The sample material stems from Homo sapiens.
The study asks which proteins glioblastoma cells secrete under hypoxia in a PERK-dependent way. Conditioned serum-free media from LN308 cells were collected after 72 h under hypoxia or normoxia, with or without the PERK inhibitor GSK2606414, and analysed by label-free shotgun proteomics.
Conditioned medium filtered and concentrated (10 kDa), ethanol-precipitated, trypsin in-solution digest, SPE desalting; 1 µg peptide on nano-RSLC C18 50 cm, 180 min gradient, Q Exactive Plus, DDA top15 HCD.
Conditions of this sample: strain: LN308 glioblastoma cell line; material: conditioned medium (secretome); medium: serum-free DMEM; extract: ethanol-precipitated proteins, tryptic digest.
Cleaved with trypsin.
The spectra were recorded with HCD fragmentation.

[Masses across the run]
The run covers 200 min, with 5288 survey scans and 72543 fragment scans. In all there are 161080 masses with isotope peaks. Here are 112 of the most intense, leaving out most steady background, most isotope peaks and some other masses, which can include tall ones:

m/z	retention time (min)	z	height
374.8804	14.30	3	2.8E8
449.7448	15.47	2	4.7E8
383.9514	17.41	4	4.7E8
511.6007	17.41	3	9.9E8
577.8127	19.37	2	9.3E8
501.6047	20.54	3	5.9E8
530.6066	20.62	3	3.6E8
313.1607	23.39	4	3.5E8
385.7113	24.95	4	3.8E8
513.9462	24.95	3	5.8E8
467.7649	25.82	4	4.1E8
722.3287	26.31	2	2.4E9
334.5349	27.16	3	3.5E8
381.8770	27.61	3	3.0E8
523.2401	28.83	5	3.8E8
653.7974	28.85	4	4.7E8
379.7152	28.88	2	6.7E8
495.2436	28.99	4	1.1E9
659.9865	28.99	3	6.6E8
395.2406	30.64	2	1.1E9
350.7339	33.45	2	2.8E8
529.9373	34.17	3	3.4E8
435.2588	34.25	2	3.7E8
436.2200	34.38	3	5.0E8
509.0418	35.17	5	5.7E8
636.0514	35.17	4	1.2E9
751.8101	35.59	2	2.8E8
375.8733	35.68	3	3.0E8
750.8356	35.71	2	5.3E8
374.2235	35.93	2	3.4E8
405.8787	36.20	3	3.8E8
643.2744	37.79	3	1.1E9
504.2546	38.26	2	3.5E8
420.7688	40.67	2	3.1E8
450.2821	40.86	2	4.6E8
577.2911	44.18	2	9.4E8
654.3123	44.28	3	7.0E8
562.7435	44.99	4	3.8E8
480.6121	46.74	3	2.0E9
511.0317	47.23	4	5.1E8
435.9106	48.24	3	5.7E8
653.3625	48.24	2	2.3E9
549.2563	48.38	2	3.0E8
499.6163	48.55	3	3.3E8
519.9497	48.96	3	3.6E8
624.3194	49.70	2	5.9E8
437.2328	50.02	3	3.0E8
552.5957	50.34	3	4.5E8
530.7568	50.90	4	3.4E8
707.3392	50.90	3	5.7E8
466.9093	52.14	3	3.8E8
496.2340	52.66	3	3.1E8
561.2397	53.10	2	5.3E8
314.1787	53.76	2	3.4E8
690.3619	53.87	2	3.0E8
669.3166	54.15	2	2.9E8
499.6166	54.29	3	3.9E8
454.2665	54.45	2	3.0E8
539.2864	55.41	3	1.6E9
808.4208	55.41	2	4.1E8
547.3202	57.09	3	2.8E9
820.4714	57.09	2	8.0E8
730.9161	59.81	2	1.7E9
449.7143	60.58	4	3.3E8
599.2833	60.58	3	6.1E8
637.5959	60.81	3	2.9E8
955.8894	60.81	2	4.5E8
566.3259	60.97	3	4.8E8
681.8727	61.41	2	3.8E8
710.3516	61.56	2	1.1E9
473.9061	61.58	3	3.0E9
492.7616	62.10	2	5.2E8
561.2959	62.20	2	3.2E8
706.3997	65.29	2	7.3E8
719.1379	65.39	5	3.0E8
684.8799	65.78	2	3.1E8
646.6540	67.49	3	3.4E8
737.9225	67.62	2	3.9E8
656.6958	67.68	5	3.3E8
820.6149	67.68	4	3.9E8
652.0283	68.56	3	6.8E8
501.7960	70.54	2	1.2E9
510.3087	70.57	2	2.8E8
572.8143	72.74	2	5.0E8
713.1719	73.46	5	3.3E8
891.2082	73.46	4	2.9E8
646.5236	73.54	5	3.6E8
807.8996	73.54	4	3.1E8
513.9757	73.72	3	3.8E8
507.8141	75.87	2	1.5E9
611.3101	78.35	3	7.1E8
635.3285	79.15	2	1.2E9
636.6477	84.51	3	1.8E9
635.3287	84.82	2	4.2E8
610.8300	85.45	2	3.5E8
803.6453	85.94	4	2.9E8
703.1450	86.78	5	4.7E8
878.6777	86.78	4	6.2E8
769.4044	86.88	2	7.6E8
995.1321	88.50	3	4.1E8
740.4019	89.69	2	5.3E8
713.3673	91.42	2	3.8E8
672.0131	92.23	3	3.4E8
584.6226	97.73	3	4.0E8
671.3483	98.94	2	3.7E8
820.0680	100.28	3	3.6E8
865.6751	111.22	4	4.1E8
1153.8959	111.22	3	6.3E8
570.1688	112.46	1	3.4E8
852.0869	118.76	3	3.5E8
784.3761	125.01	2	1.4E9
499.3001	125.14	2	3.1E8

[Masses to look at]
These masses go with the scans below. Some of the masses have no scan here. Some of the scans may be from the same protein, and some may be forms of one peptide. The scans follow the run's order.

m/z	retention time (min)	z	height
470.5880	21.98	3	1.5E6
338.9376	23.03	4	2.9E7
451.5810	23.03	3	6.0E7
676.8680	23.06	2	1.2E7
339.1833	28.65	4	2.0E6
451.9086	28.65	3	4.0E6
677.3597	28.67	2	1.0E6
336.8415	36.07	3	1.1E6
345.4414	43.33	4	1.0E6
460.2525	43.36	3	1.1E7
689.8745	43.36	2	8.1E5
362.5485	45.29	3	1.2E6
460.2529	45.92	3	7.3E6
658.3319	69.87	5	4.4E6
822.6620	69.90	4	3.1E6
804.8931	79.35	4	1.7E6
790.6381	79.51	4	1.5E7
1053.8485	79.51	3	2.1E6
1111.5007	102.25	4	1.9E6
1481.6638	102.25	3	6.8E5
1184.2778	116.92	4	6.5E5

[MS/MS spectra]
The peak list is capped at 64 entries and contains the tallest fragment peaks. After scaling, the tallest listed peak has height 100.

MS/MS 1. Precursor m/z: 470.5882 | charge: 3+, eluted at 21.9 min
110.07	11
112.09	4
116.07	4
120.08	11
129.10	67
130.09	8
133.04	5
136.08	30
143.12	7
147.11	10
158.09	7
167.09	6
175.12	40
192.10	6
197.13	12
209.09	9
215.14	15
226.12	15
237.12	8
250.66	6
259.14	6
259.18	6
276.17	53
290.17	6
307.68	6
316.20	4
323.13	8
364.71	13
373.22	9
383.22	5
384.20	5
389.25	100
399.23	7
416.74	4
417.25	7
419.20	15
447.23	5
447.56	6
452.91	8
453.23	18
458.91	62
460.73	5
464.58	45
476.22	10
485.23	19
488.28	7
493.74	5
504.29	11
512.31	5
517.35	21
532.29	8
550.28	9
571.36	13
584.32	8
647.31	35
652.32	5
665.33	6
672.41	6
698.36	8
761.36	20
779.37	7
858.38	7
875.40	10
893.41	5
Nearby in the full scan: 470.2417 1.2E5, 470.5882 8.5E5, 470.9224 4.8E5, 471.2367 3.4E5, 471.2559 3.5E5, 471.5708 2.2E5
Best hit: ELH[Carbamidomethyl]LDNNKLTR
ID confidence: 60%
Close rivals: [Carbamidomethyl]-ELHLDNNKLTR [10%]
Positional isomers that this scan does not fully resolve.
Fragment matches, taking the likeliest candidate:
- 175.12: y1
- 276.17: y2
- 389.25: y3
- 517.35: y4
- 259.18: y4^2+
- 316.20: y5^2+
- 373.22: y6^2+
- 584.32: y9^2+
- 665.33: b5
- 779.37: b6
- 893.41: b7
- 158.09: y1-17
- 259.14: y2-17
- 250.66: y4-17^2+
- 307.68: y5-17^2+
- 364.71: y6-17^2+
- 419.20: b3-18
- 532.29: b4-18
- 647.31: b5-18
- 761.36: b6-18
- 875.40: b7-18
- 215.14: a2
- 464.58: p-18^3+
- 110.07: H immonium
- 112.09: R-17 immonium

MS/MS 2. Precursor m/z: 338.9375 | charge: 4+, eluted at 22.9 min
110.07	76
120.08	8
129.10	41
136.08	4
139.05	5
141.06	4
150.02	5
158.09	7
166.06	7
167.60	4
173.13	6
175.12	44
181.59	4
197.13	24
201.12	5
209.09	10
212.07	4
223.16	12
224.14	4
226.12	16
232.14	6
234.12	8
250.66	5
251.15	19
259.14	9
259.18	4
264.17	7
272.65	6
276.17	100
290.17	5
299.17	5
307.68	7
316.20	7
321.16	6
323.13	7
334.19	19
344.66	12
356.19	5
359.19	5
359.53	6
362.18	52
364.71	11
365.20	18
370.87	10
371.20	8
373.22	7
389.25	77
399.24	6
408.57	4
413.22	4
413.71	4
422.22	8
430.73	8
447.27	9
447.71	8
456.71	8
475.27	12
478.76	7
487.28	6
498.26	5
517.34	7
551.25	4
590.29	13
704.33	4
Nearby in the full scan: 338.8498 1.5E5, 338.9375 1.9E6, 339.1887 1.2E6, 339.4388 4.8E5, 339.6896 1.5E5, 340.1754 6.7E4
Best hit: ELHLDNNKLTR
ID confidence: 99%
Fragment matches:
- 175.12: y1
- 276.17: y2
- 389.25: y3
- 517.34: y4
- 259.18: y4^2+
- 316.20: y5^2+
- 373.22: y6^2+
- 430.73: y7^2+
- 487.28: y8^2+
- 370.87: y9^3+
- 408.57: y10^3+
- 158.09: y1-17
- 259.14: y2-17
- 250.66: y4-17^2+
- 307.68: y5-17^2+
- 364.71: y6-17^2+
- 422.22: y7-17^2+
- 478.76: y8-17^2+
- 362.18: b3-18
- 181.59: b3-18^2+
- 475.27: b4-18
- 590.29: b5-18
- 704.33: b6-18
- 223.16: int(LH-28)
- 251.15: int(LH)
- 110.07: H immonium

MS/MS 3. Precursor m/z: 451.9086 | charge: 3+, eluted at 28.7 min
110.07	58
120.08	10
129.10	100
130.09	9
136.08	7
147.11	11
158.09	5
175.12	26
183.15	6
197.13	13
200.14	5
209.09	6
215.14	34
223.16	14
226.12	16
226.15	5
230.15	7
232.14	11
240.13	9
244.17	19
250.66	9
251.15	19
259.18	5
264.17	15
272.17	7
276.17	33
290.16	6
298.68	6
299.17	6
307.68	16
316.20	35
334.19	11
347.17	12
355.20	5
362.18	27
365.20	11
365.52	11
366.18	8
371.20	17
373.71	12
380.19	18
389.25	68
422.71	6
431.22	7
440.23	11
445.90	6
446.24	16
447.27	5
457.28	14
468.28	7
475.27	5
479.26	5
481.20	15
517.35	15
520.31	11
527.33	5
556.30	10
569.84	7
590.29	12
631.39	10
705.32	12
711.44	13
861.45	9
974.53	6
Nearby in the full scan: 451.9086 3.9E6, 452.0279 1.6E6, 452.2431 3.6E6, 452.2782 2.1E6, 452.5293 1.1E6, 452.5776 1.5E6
Against scan 2, the neutral mass is about 0.98 Da heavier. Recurring here: that scan's y1, y2, y3, y4, y4^2+ and y5^2+. Moved by the same mass, divided by the ion's charge: scan 2's y6^2+ to 373.71, y7^2+ to 431.22, y9^3+ to 371.20.
Best hit: ELHLDN[Deamidated]NKLTR
ID confidence: 98%
Fragment matches:
- 175.12: y1
- 276.17: y2
- 389.25: y3
- 517.35: y4
- 259.18: y4^2+
- 631.39: y5
- 316.20: y5^2+
- 373.71: y6^2+
- 861.45: y7
- 431.22: y7^2+
- 974.53: y8
- 556.30: y9^2+
- 371.20: y9^3+
- 380.19: b3
- 158.09: y1-17
- 250.66: y4-17^2+
- 307.68: y5-17^2+
- 365.20: y6-17^2+
- 422.71: y7-17^2+
- 479.26: y8-17^2+
- 362.18: b3-18
- 475.27: b4-18
- 590.29: b5-18
- 705.32: b6-18
- 215.14: a2
- 445.90: p-18^3+
- 446.24: p-17^3+
- 223.16: int(LH-28)
- 251.15: int(LH)
- 366.18: int(HLD)
- 457.28: int(NKLT)
- 481.20: int(HLDN[Deamidated])
- 110.07: H immonium

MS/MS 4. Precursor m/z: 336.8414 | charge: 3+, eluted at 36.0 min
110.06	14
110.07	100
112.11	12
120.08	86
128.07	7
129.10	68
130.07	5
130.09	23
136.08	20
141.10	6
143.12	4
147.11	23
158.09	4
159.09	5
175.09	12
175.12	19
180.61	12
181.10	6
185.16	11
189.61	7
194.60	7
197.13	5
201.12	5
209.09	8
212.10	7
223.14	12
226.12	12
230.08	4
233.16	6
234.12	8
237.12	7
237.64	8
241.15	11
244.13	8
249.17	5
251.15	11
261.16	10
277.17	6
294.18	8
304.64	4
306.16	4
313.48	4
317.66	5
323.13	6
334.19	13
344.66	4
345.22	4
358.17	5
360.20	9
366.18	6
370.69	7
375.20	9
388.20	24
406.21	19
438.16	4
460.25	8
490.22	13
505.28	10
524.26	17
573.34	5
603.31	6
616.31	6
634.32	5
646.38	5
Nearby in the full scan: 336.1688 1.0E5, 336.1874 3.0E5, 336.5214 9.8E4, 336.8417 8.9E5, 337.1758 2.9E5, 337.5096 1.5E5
Best hit: [Delta:H(2)C(2)]-ELHLDNNK
ID confidence: 80%
Fragment matches:
- 147.11: y1
- 261.16: y2
- 375.20: y3
- 490.22: y4
- 603.31: y5
- 370.69: y6^2+
- 406.21: b3
- 634.32: b5
- 317.66: b5^2+
- 129.10: y1-18
- 130.09: y1-17
- 244.13: y2-17
- 358.17: y3-17
- 388.20: b3-18
- 194.60: b3-18^2+
- 616.31: b5-18
- 366.18: b6-17^2+
- 128.07: a1
- 241.15: a2
- 110.07: H immonium

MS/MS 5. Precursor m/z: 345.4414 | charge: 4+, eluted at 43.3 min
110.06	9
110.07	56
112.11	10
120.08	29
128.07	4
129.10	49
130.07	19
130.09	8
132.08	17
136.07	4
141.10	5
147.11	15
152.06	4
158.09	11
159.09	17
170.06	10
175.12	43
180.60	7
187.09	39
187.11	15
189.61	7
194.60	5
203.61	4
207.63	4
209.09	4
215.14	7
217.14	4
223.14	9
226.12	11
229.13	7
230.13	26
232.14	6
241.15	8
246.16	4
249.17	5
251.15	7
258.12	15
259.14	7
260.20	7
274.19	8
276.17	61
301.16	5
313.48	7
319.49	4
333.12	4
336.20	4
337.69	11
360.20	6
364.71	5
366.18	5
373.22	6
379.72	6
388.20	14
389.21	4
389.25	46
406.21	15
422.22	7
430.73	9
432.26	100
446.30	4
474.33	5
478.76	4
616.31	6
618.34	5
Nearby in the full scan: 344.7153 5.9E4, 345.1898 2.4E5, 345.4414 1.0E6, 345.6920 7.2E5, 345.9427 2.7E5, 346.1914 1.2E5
Relative to scan 2, this peptide measures about 26.02 Da heavier. Shared peaks include that scan's y1, y2, y3, y6^2+ and y7^2+.
Best hit: [Delta:H(2)C(2)]-ELHLDNNKLTR
ID confidence: 80%
Fragment matches:
- 175.12: y1
- 276.17: y2
- 389.25: y3
- 373.22: y6^2+
- 430.73: y7^2+
- 406.21: b3
- 203.61: b3^2+
- 158.09: y1-17
- 259.14: y2-17
- 364.71: y6-17^2+
- 422.22: y7-17^2+
- 478.76: y8-17^2+
- 388.20: b3-18
- 194.60: b3-18^2+
- 616.31: b5-18
- 128.07: a1
- 241.15: a2
- 366.18: int(HLD)
- 110.07: H immonium

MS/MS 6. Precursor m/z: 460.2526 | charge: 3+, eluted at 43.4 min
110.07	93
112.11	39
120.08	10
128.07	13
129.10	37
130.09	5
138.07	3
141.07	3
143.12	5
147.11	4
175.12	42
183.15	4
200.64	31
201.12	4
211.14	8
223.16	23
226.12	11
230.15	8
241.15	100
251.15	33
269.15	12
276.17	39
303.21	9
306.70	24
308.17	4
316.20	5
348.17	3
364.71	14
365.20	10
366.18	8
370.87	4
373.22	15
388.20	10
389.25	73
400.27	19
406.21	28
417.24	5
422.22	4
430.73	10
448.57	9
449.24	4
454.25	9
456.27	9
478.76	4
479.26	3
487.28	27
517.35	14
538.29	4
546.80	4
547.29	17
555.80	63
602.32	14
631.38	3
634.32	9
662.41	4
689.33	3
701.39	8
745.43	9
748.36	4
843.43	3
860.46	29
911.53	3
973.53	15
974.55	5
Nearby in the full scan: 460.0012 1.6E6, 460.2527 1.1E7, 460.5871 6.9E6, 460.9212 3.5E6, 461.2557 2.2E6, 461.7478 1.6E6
Against scan 2, this peptide measures about 26.02 Da heavier. Shared peaks include that scan's y2, y3, y4, y5^2+, y6^2+, y7^2+, y8^2+ and y9^3+.
Best hit: [Delta:H(2)C(2)]-ELHLDNNKLTR
ID confidence: 85%
Fragment matches:
- 175.12: y1
- 276.17: y2
- 389.25: y3
- 517.35: y4
- 631.38: y5
- 316.20: y5^2+
- 745.43: y6
- 373.22: y6^2+
- 860.46: y7
- 430.73: y7^2+
- 487.28: y8^2+
- 555.80: y9^2+
- 370.87: y9^3+
- 269.15: b2
- 406.21: b3
- 634.32: b5
- 748.36: b6
- 364.71: y6-17^2+
- 843.43: y7-17
- 422.22: y7-17^2+
- 478.76: y8-17^2+
- 546.80: y9-18^2+
- 547.29: y9-17^2+
- 388.20: b3-18
- 366.18: b6-17^2+
- 128.07: a1
- 241.15: a2
- 454.25: p-18^3+
- 223.16: int(LH-28)
- 251.15: int(LH)
- 479.26: int(LHLD)
- 110.07: H immonium

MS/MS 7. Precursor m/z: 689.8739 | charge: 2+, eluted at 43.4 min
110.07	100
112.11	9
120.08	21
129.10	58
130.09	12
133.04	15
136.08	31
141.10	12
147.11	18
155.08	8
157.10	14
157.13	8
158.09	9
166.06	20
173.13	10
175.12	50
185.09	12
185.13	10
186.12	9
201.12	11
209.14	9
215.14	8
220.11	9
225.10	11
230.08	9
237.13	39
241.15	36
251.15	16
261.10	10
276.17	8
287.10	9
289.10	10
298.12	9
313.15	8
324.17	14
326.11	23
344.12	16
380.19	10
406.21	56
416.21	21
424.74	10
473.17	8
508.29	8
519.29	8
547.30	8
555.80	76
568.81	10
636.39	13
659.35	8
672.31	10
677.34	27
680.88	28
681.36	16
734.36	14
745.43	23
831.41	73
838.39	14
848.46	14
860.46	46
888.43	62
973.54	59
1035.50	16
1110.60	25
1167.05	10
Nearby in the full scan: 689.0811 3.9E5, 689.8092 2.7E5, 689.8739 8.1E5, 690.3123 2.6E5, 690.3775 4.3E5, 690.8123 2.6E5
The same neutral mass as scan 6, in a different charge state and at about the same time. Recurring here: that scan's b3, y1, y2, y6, y7 and y9^2+.
Best hit: [Delta:H(2)C(2)]-ELHLDNNKLTR
ID confidence: 80%
Fragment matches:
- 175.12: y1
- 276.17: y2
- 745.43: y6
- 860.46: y7
- 973.54: y8
- 1110.60: y9
- 555.80: y9^2+
- 406.21: b3
- 519.29: b4
- 158.09: y1-17
- 547.30: y9-17^2+
- 241.15: a2
- 680.88: p-18^2+
- 681.36: p-17^2+
- 215.14: int(LT)
- 230.08: int(DN)
- 251.15: int(LH)
- 344.12: int(DNN)
- 110.07: H immonium

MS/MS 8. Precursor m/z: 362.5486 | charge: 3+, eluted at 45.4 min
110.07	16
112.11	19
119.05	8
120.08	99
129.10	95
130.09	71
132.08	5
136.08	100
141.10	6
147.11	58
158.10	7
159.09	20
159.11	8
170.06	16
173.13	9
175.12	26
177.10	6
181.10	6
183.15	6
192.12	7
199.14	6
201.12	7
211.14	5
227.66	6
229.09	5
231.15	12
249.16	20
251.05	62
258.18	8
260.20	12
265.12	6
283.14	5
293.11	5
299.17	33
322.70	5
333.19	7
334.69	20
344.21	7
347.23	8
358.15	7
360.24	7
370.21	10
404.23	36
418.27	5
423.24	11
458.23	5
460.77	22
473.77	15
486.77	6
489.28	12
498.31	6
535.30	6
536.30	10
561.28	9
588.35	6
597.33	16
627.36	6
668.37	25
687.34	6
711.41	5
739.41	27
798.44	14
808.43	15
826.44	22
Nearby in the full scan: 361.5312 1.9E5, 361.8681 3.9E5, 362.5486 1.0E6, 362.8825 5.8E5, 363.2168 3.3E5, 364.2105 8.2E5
Best hit: [Delta:H(2)C(2)]-ISRVDAASLK
ID confidence: 60%
Fragment matches:
- 147.11: y1
- 260.20: y2
- 347.23: y3
- 418.27: y4
- 473.77: y9^2+
- 192.12: b3^2+
- 597.33: b5
- 299.17: b5^2+
- 668.37: b6
- 334.69: b6^2+
- 739.41: b7
- 370.21: b7^2+
- 826.44: b8
- 129.10: y1-18
- 130.09: y1-17
- 201.12: y4-17^2+
- 808.43: b8-18
- 112.11: a1
- 199.14: a2
- 711.41: a7
- 798.44: a8
- 458.23: int(SRVD)

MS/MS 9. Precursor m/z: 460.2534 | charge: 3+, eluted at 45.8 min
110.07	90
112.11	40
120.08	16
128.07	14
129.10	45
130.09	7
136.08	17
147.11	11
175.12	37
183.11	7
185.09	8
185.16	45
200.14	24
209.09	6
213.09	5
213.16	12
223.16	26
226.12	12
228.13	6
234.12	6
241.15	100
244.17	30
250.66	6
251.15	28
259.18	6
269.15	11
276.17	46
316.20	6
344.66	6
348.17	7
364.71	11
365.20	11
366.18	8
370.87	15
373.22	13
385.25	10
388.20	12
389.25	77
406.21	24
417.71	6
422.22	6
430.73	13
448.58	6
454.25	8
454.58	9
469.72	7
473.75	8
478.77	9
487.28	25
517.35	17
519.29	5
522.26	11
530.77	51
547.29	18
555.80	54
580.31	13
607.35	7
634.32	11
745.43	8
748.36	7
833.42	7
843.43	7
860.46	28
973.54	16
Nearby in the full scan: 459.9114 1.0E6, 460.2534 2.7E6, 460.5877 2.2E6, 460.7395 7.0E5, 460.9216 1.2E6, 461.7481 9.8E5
The same precursor as scan 6, but 2 min later. Recurring here: that scan's y5^2+, y6, y6^2+, y7, y7^2+, y8^2+, y9^2+ and y9^3+.
Best hit: [Delta:H(2)C(2)]-ELHLDNNKLTR
ID confidence: 80%
Fragment matches:
- 175.12: y1
- 276.17: y2
- 389.25: y3
- 517.35: y4
- 259.18: y4^2+
- 316.20: y5^2+
- 745.43: y6
- 373.22: y6^2+
- 860.46: y7
- 430.73: y7^2+
- 973.54: y8
- 487.28: y8^2+
- 555.80: y9^2+
- 370.87: y9^3+
- 269.15: b2
- 406.21: b3
- 519.29: b4
- 634.32: b5
- 748.36: b6
- 250.66: y4-17^2+
- 364.71: y6-17^2+
- 843.43: y7-17
- 422.22: y7-17^2+
- 478.77: y8-17^2+
- 547.29: y9-17^2+
- 388.20: b3-18
- 366.18: b6-17^2+
- 128.07: a1
- 241.15: a2
- 454.25: p-18^3+
- 454.58: p-17^3+
- 251.15: int(LH)
- 110.07: H immonium

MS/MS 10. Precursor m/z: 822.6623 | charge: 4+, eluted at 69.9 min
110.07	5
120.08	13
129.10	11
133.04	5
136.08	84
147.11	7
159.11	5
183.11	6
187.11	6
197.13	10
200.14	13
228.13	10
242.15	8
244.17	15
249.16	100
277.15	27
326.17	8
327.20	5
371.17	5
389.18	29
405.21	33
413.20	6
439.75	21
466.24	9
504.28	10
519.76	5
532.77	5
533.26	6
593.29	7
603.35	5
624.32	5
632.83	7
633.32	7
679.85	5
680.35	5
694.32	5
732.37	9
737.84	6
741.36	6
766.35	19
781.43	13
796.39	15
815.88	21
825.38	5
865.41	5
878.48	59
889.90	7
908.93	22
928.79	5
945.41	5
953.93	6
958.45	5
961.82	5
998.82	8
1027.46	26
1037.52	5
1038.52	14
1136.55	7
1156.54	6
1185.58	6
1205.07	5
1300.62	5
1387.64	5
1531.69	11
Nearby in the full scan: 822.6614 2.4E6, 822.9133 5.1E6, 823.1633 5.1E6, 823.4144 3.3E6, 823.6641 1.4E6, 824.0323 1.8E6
Best hit: YIQVVYLHNNNISVVGSSDFC[Carbamidomethyl]PPGHNTKK
ID confidence: 99%
Fragment matches:
- 147.11: y1
- 781.43: y7
- 878.48: y8
- 439.75: y8^2+
- 1038.52: y9
- 519.76: y9^2+
- 1185.58: y10
- 593.29: y10^2+
- 1300.62: y11
- 1387.64: y12
- 694.32: y12^2+
- 737.84: y13^2+
- 1531.69: y14
- 766.35: y14^2+
- 815.88: y15^2+
- 865.41: y16^2+
- 908.93: y17^2+
- 1136.55: y21^2+
- 1205.07: y22^2+
- 928.79: y25^3+
- 961.82: y26^3+
- 277.15: b2
- 405.21: b3
- 504.28: b4
- 603.35: b5
- 679.85: b11^2+
- 129.10: y1-18
- 249.16: a2
- 159.11: int(SV-28)
- 187.11: int(SV)
- 200.14: int(QV-28)
- 228.13: int(QV)
- 242.15: int(IQ)
- 327.20: int(QVV)
- 110.07: H immonium
- 120.08: F immonium
- 133.04: C(cam) immonium
- 136.08: Y immonium
- 680.35: b11^2+ iso1

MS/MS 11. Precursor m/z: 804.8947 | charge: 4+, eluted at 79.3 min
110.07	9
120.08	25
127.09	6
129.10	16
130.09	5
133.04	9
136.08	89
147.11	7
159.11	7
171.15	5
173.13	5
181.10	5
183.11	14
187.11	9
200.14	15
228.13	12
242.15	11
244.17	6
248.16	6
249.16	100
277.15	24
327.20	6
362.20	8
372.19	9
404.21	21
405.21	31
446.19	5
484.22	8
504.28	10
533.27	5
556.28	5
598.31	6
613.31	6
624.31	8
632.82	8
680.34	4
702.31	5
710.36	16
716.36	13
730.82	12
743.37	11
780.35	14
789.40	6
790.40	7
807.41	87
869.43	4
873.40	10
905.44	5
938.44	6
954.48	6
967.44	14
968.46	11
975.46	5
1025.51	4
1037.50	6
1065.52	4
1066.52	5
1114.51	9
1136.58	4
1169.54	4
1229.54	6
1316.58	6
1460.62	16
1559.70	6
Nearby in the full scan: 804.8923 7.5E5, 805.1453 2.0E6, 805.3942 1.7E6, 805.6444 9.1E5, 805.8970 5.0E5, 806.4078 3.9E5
Compared with scan 10, the neutral mass is about 71.07 Da lighter. Shared peaks include that scan's b2, b3, b4 and y1. Moved by the same mass, divided by the ion's charge: that scan's y7 to 710.36 (y6 here), y8 to 807.41 (y7 here), y8^2+ to 404.21 (y7^2+ here), y9 to 967.44 (y8 here), y9^2+ to 484.22 (y8^2+ here).
Best hit: YIQVVYLHNNNISVVGSSDFC[Carbamidomethyl]PPGH[Carbamidomethyl]NTK
ID confidence: 90%
Fragment matches:
- 147.11: y1
- 248.16: y2
- 362.20: y3
- 556.28: y4
- 613.31: y5
- 710.36: y6
- 807.41: y7
- 404.21: y7^2+
- 967.44: y8
- 484.22: y8^2+
- 1114.51: y9
- 1229.54: y10
- 1316.58: y11
- 702.31: y12^2+
- 1460.62: y13
- 730.82: y13^2+
- 1559.70: y14
- 780.35: y14^2+
- 873.40: y16^2+
- 1169.54: y21^2+
- 277.15: b2
- 405.21: b3
- 504.28: b4
- 129.10: y1-18
- 130.09: y1-17
- 789.40: y7-18
- 249.16: a2
- 159.11: int(SV-28)
- 187.11: int(SV)
- 200.14: int(QV-28)
- 228.13: int(QV)
- 242.15: int(IQ)
- 327.20: int(QVV)
- 110.07: H immonium
- 120.08: F immonium
- 133.04: C(cam) immonium
- 136.08: Y immonium

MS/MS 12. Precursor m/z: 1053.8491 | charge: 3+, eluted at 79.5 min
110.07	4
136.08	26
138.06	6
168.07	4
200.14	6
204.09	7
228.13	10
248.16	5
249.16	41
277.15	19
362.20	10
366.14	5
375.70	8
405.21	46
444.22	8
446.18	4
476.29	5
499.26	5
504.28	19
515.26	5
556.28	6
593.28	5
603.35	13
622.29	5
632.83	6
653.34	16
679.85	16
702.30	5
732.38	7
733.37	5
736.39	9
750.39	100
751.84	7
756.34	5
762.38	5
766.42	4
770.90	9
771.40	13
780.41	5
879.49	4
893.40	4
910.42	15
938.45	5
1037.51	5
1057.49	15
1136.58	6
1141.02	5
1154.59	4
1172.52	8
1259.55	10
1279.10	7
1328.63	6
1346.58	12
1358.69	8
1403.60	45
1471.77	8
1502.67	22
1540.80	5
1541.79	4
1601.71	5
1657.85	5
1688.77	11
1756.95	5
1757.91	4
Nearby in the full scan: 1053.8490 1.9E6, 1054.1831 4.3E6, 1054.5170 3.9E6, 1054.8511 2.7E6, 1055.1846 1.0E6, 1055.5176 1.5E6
Compared with scan 11, this peptide measures about 57.02 Da lighter. The peaks in common include that scan's b2, b3, b4, y2 and y3. Shifted by that mass, divided by the ion's charge: that scan's y4 to 499.26, y5 to 556.28, y6 to 653.34, y7 to 750.39, y7^2+ to 375.70.
Best hit: YIQVVYLHNNNISVVGSSDFC[Carbamidomethyl]PPGHNTK
ID confidence: 99%
Fragment matches:
- 248.16: y2
- 362.20: y3
- 499.26: y4
- 556.28: y5
- 653.34: y6
- 750.39: y7
- 375.70: y7^2+
- 910.42: y8
- 1057.49: y9
- 1172.52: y10
- 1259.55: y11
- 1346.58: y12
- 1403.60: y13
- 702.30: y13^2+
- 1502.67: y14
- 751.84: y14^2+
- 1688.77: y16
- 1141.02: y21^2+
- 1279.10: y23^2+
- 1328.63: y24^2+
- 277.15: b2
- 405.21: b3
- 504.28: b4
- 603.35: b5
- 766.42: b6
- 879.49: b7
- 1358.69: b11
- 679.85: b11^2+
- 1471.77: b12
- 736.39: b12^2+
- 1756.95: b15
- 732.38: y7-18
- 733.37: y7-17
- 893.40: y8-17
- 1540.80: b13-18
- 1541.79: b13-17
- 770.90: b13-18^2+
- 771.40: b13-17^2+
- 249.16: a2
- 476.29: a4
- 200.14: int(QV-28)
- 228.13: int(QV)
- 110.07: H immonium
- 136.08: Y immonium

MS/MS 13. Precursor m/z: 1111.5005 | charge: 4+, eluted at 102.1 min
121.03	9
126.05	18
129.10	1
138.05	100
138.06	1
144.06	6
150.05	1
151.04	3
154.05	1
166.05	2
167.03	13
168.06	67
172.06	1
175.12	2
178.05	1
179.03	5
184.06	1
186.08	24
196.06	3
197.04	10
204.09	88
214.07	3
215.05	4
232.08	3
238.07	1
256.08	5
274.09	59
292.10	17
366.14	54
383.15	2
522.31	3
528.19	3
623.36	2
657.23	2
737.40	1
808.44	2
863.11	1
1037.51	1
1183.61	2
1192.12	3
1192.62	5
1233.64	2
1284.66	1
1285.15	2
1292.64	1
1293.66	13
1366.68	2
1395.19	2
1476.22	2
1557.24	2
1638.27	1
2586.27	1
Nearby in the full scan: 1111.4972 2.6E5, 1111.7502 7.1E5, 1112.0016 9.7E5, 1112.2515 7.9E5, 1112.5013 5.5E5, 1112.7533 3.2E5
Best hit: LGLSFNSISAVDN[Glycan:HexNAc4Hex5Fuc1NeuAc1]GSLANTPHLR
ID confidence: 90%
Fragment matches:
- 175.12: y1
- 522.31: y4
- 623.36: y5
- 737.40: y6
- 808.44: y7
- 138.05: HexNAc fragment oxonium
- 144.06: HexNAc fragment oxonium
- 168.06: HexNAc-2H2O oxonium
- 186.08: HexNAc-H2O oxonium
- 204.09: HexNAc oxonium
- 274.09: NeuAc-H2O oxonium
- 292.10: NeuAc oxonium
- 366.14: HexHexNAc oxonium
- 528.19: Hex2HexNAc oxonium
- 657.23: HexHexNAcNeuAc oxonium
- 1192.12: Y0^2+
- 1293.66: Y1^2+
- 1366.68: Y1+Fuc^2+
- 1395.19: Y2^2+
- 1476.22: Y3^2+
- 1557.24: Y4^2+
- 1638.27: Y5^2+
- 1192.62: Y0^2+ iso1

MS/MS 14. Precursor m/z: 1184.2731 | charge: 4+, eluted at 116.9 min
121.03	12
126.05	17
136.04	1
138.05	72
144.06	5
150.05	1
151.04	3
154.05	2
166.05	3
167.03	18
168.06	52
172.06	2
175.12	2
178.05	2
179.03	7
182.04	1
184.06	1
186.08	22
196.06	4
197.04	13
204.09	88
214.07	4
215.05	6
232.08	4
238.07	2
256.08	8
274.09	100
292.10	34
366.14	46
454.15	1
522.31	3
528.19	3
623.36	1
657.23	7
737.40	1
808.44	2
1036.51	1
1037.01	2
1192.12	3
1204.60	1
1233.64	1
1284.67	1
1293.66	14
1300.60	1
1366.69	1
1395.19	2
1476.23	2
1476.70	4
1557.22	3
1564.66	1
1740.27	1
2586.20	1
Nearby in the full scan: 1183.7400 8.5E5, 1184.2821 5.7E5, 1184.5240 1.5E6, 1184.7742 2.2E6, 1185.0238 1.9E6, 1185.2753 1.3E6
Best hit: LGLSFNSISAVDN[Glycan:HexNAc4Hex5Fuc1NeuAc2]GSLANTPHLR
ID confidence: 90%
Fragment matches:
- 175.12: y1
- 522.31: y4
- 623.36: y5
- 737.40: y6
- 808.44: y7
- 1204.60: b12
- 138.05: HexNAc fragment oxonium
- 144.06: HexNAc fragment oxonium
- 168.06: HexNAc-2H2O oxonium
- 186.08: HexNAc-H2O oxonium
- 204.09: HexNAc oxonium
- 274.09: NeuAc-H2O oxonium
- 292.10: NeuAc oxonium
- 366.14: HexHexNAc oxonium
- 528.19: Hex2HexNAc oxonium
- 657.23: HexHexNAcNeuAc oxonium
- 1192.12: Y0^2+
- 1293.66: Y1^2+
- 1366.69: Y1+Fuc^2+
- 1395.19: Y2^2+
- 1476.23: Y3^2+

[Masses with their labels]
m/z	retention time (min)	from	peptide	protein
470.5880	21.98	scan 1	ELH[Carbamidomethyl]LDNNKLTR (uncertain)	DCN, if the peptide is right
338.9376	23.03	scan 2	ELHLDNNKLTR	DCN
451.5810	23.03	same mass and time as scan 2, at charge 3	ELHLDNNKLTR	DCN
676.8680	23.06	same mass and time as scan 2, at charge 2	ELHLDNNKLTR	DCN
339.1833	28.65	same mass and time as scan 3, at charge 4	ELHLDN[Deamidated]NKLTR	DCN
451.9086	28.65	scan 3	ELHLDN[Deamidated]NKLTR	DCN
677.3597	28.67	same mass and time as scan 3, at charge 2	ELHLDN[Deamidated]NKLTR	DCN
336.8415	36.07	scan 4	[Delta:H(2)C(2)]-ELHLDNNK (uncertain)	DCN (or a close relative), if the peptide is right
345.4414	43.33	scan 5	[Delta:H(2)C(2)]-ELHLDNNKLTR (uncertain)	DCN, if the peptide is right
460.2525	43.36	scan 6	[Delta:H(2)C(2)]-ELHLDNNKLTR	DCN
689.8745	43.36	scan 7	[Delta:H(2)C(2)]-ELHLDNNKLTR (uncertain)	DCN, if the peptide is right
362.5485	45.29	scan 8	[Delta:H(2)C(2)]-ISRVDAASLK (uncertain)	DCN, if the peptide is right
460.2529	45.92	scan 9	[Delta:H(2)C(2)]-ELHLDNNKLTR (uncertain)	DCN, if the peptide is right
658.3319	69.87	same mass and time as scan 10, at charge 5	YIQVVYLHNNNISVVGSSDFC[Carbamidomethyl]PPGHNTKK	DCN
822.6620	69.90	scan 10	YIQVVYLHNNNISVVGSSDFC[Carbamidomethyl]PPGHNTKK	DCN
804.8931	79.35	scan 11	YIQVVYLHNNNISVVGSSDFC[Carbamidomethyl]PPGH[Carbamidomethyl]NTK	DCN
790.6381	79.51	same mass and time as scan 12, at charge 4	YIQVVYLHNNNISVVGSSDFC[Carbamidomethyl]PPGHNTK	DCN
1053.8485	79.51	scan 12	YIQVVYLHNNNISVVGSSDFC[Carbamidomethyl]PPGHNTK	DCN
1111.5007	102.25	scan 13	LGLSFNSISAVDN[Glycan:HexNAc4Hex5Fuc1NeuAc1]GSLANTPHLR	DCN
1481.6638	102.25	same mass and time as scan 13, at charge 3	LGLSFNSISAVDN[Glycan:HexNAc4Hex5Fuc1NeuAc1]GSLANTPHLR	DCN
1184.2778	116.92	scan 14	LGLSFNSISAVDN[Glycan:HexNAc4Hex5Fuc1NeuAc2]GSLANTPHLR	DCN

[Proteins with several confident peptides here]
- Scans 2, 3, 6, 10, 11, 12, 13 and 14: 4 peptides of Decorin (DCN, P07585). These scans cover residues 250-283 and 293-321 of its 359 residues. Scans 1, 4, 5, 7, 8 and 9 may belong here too.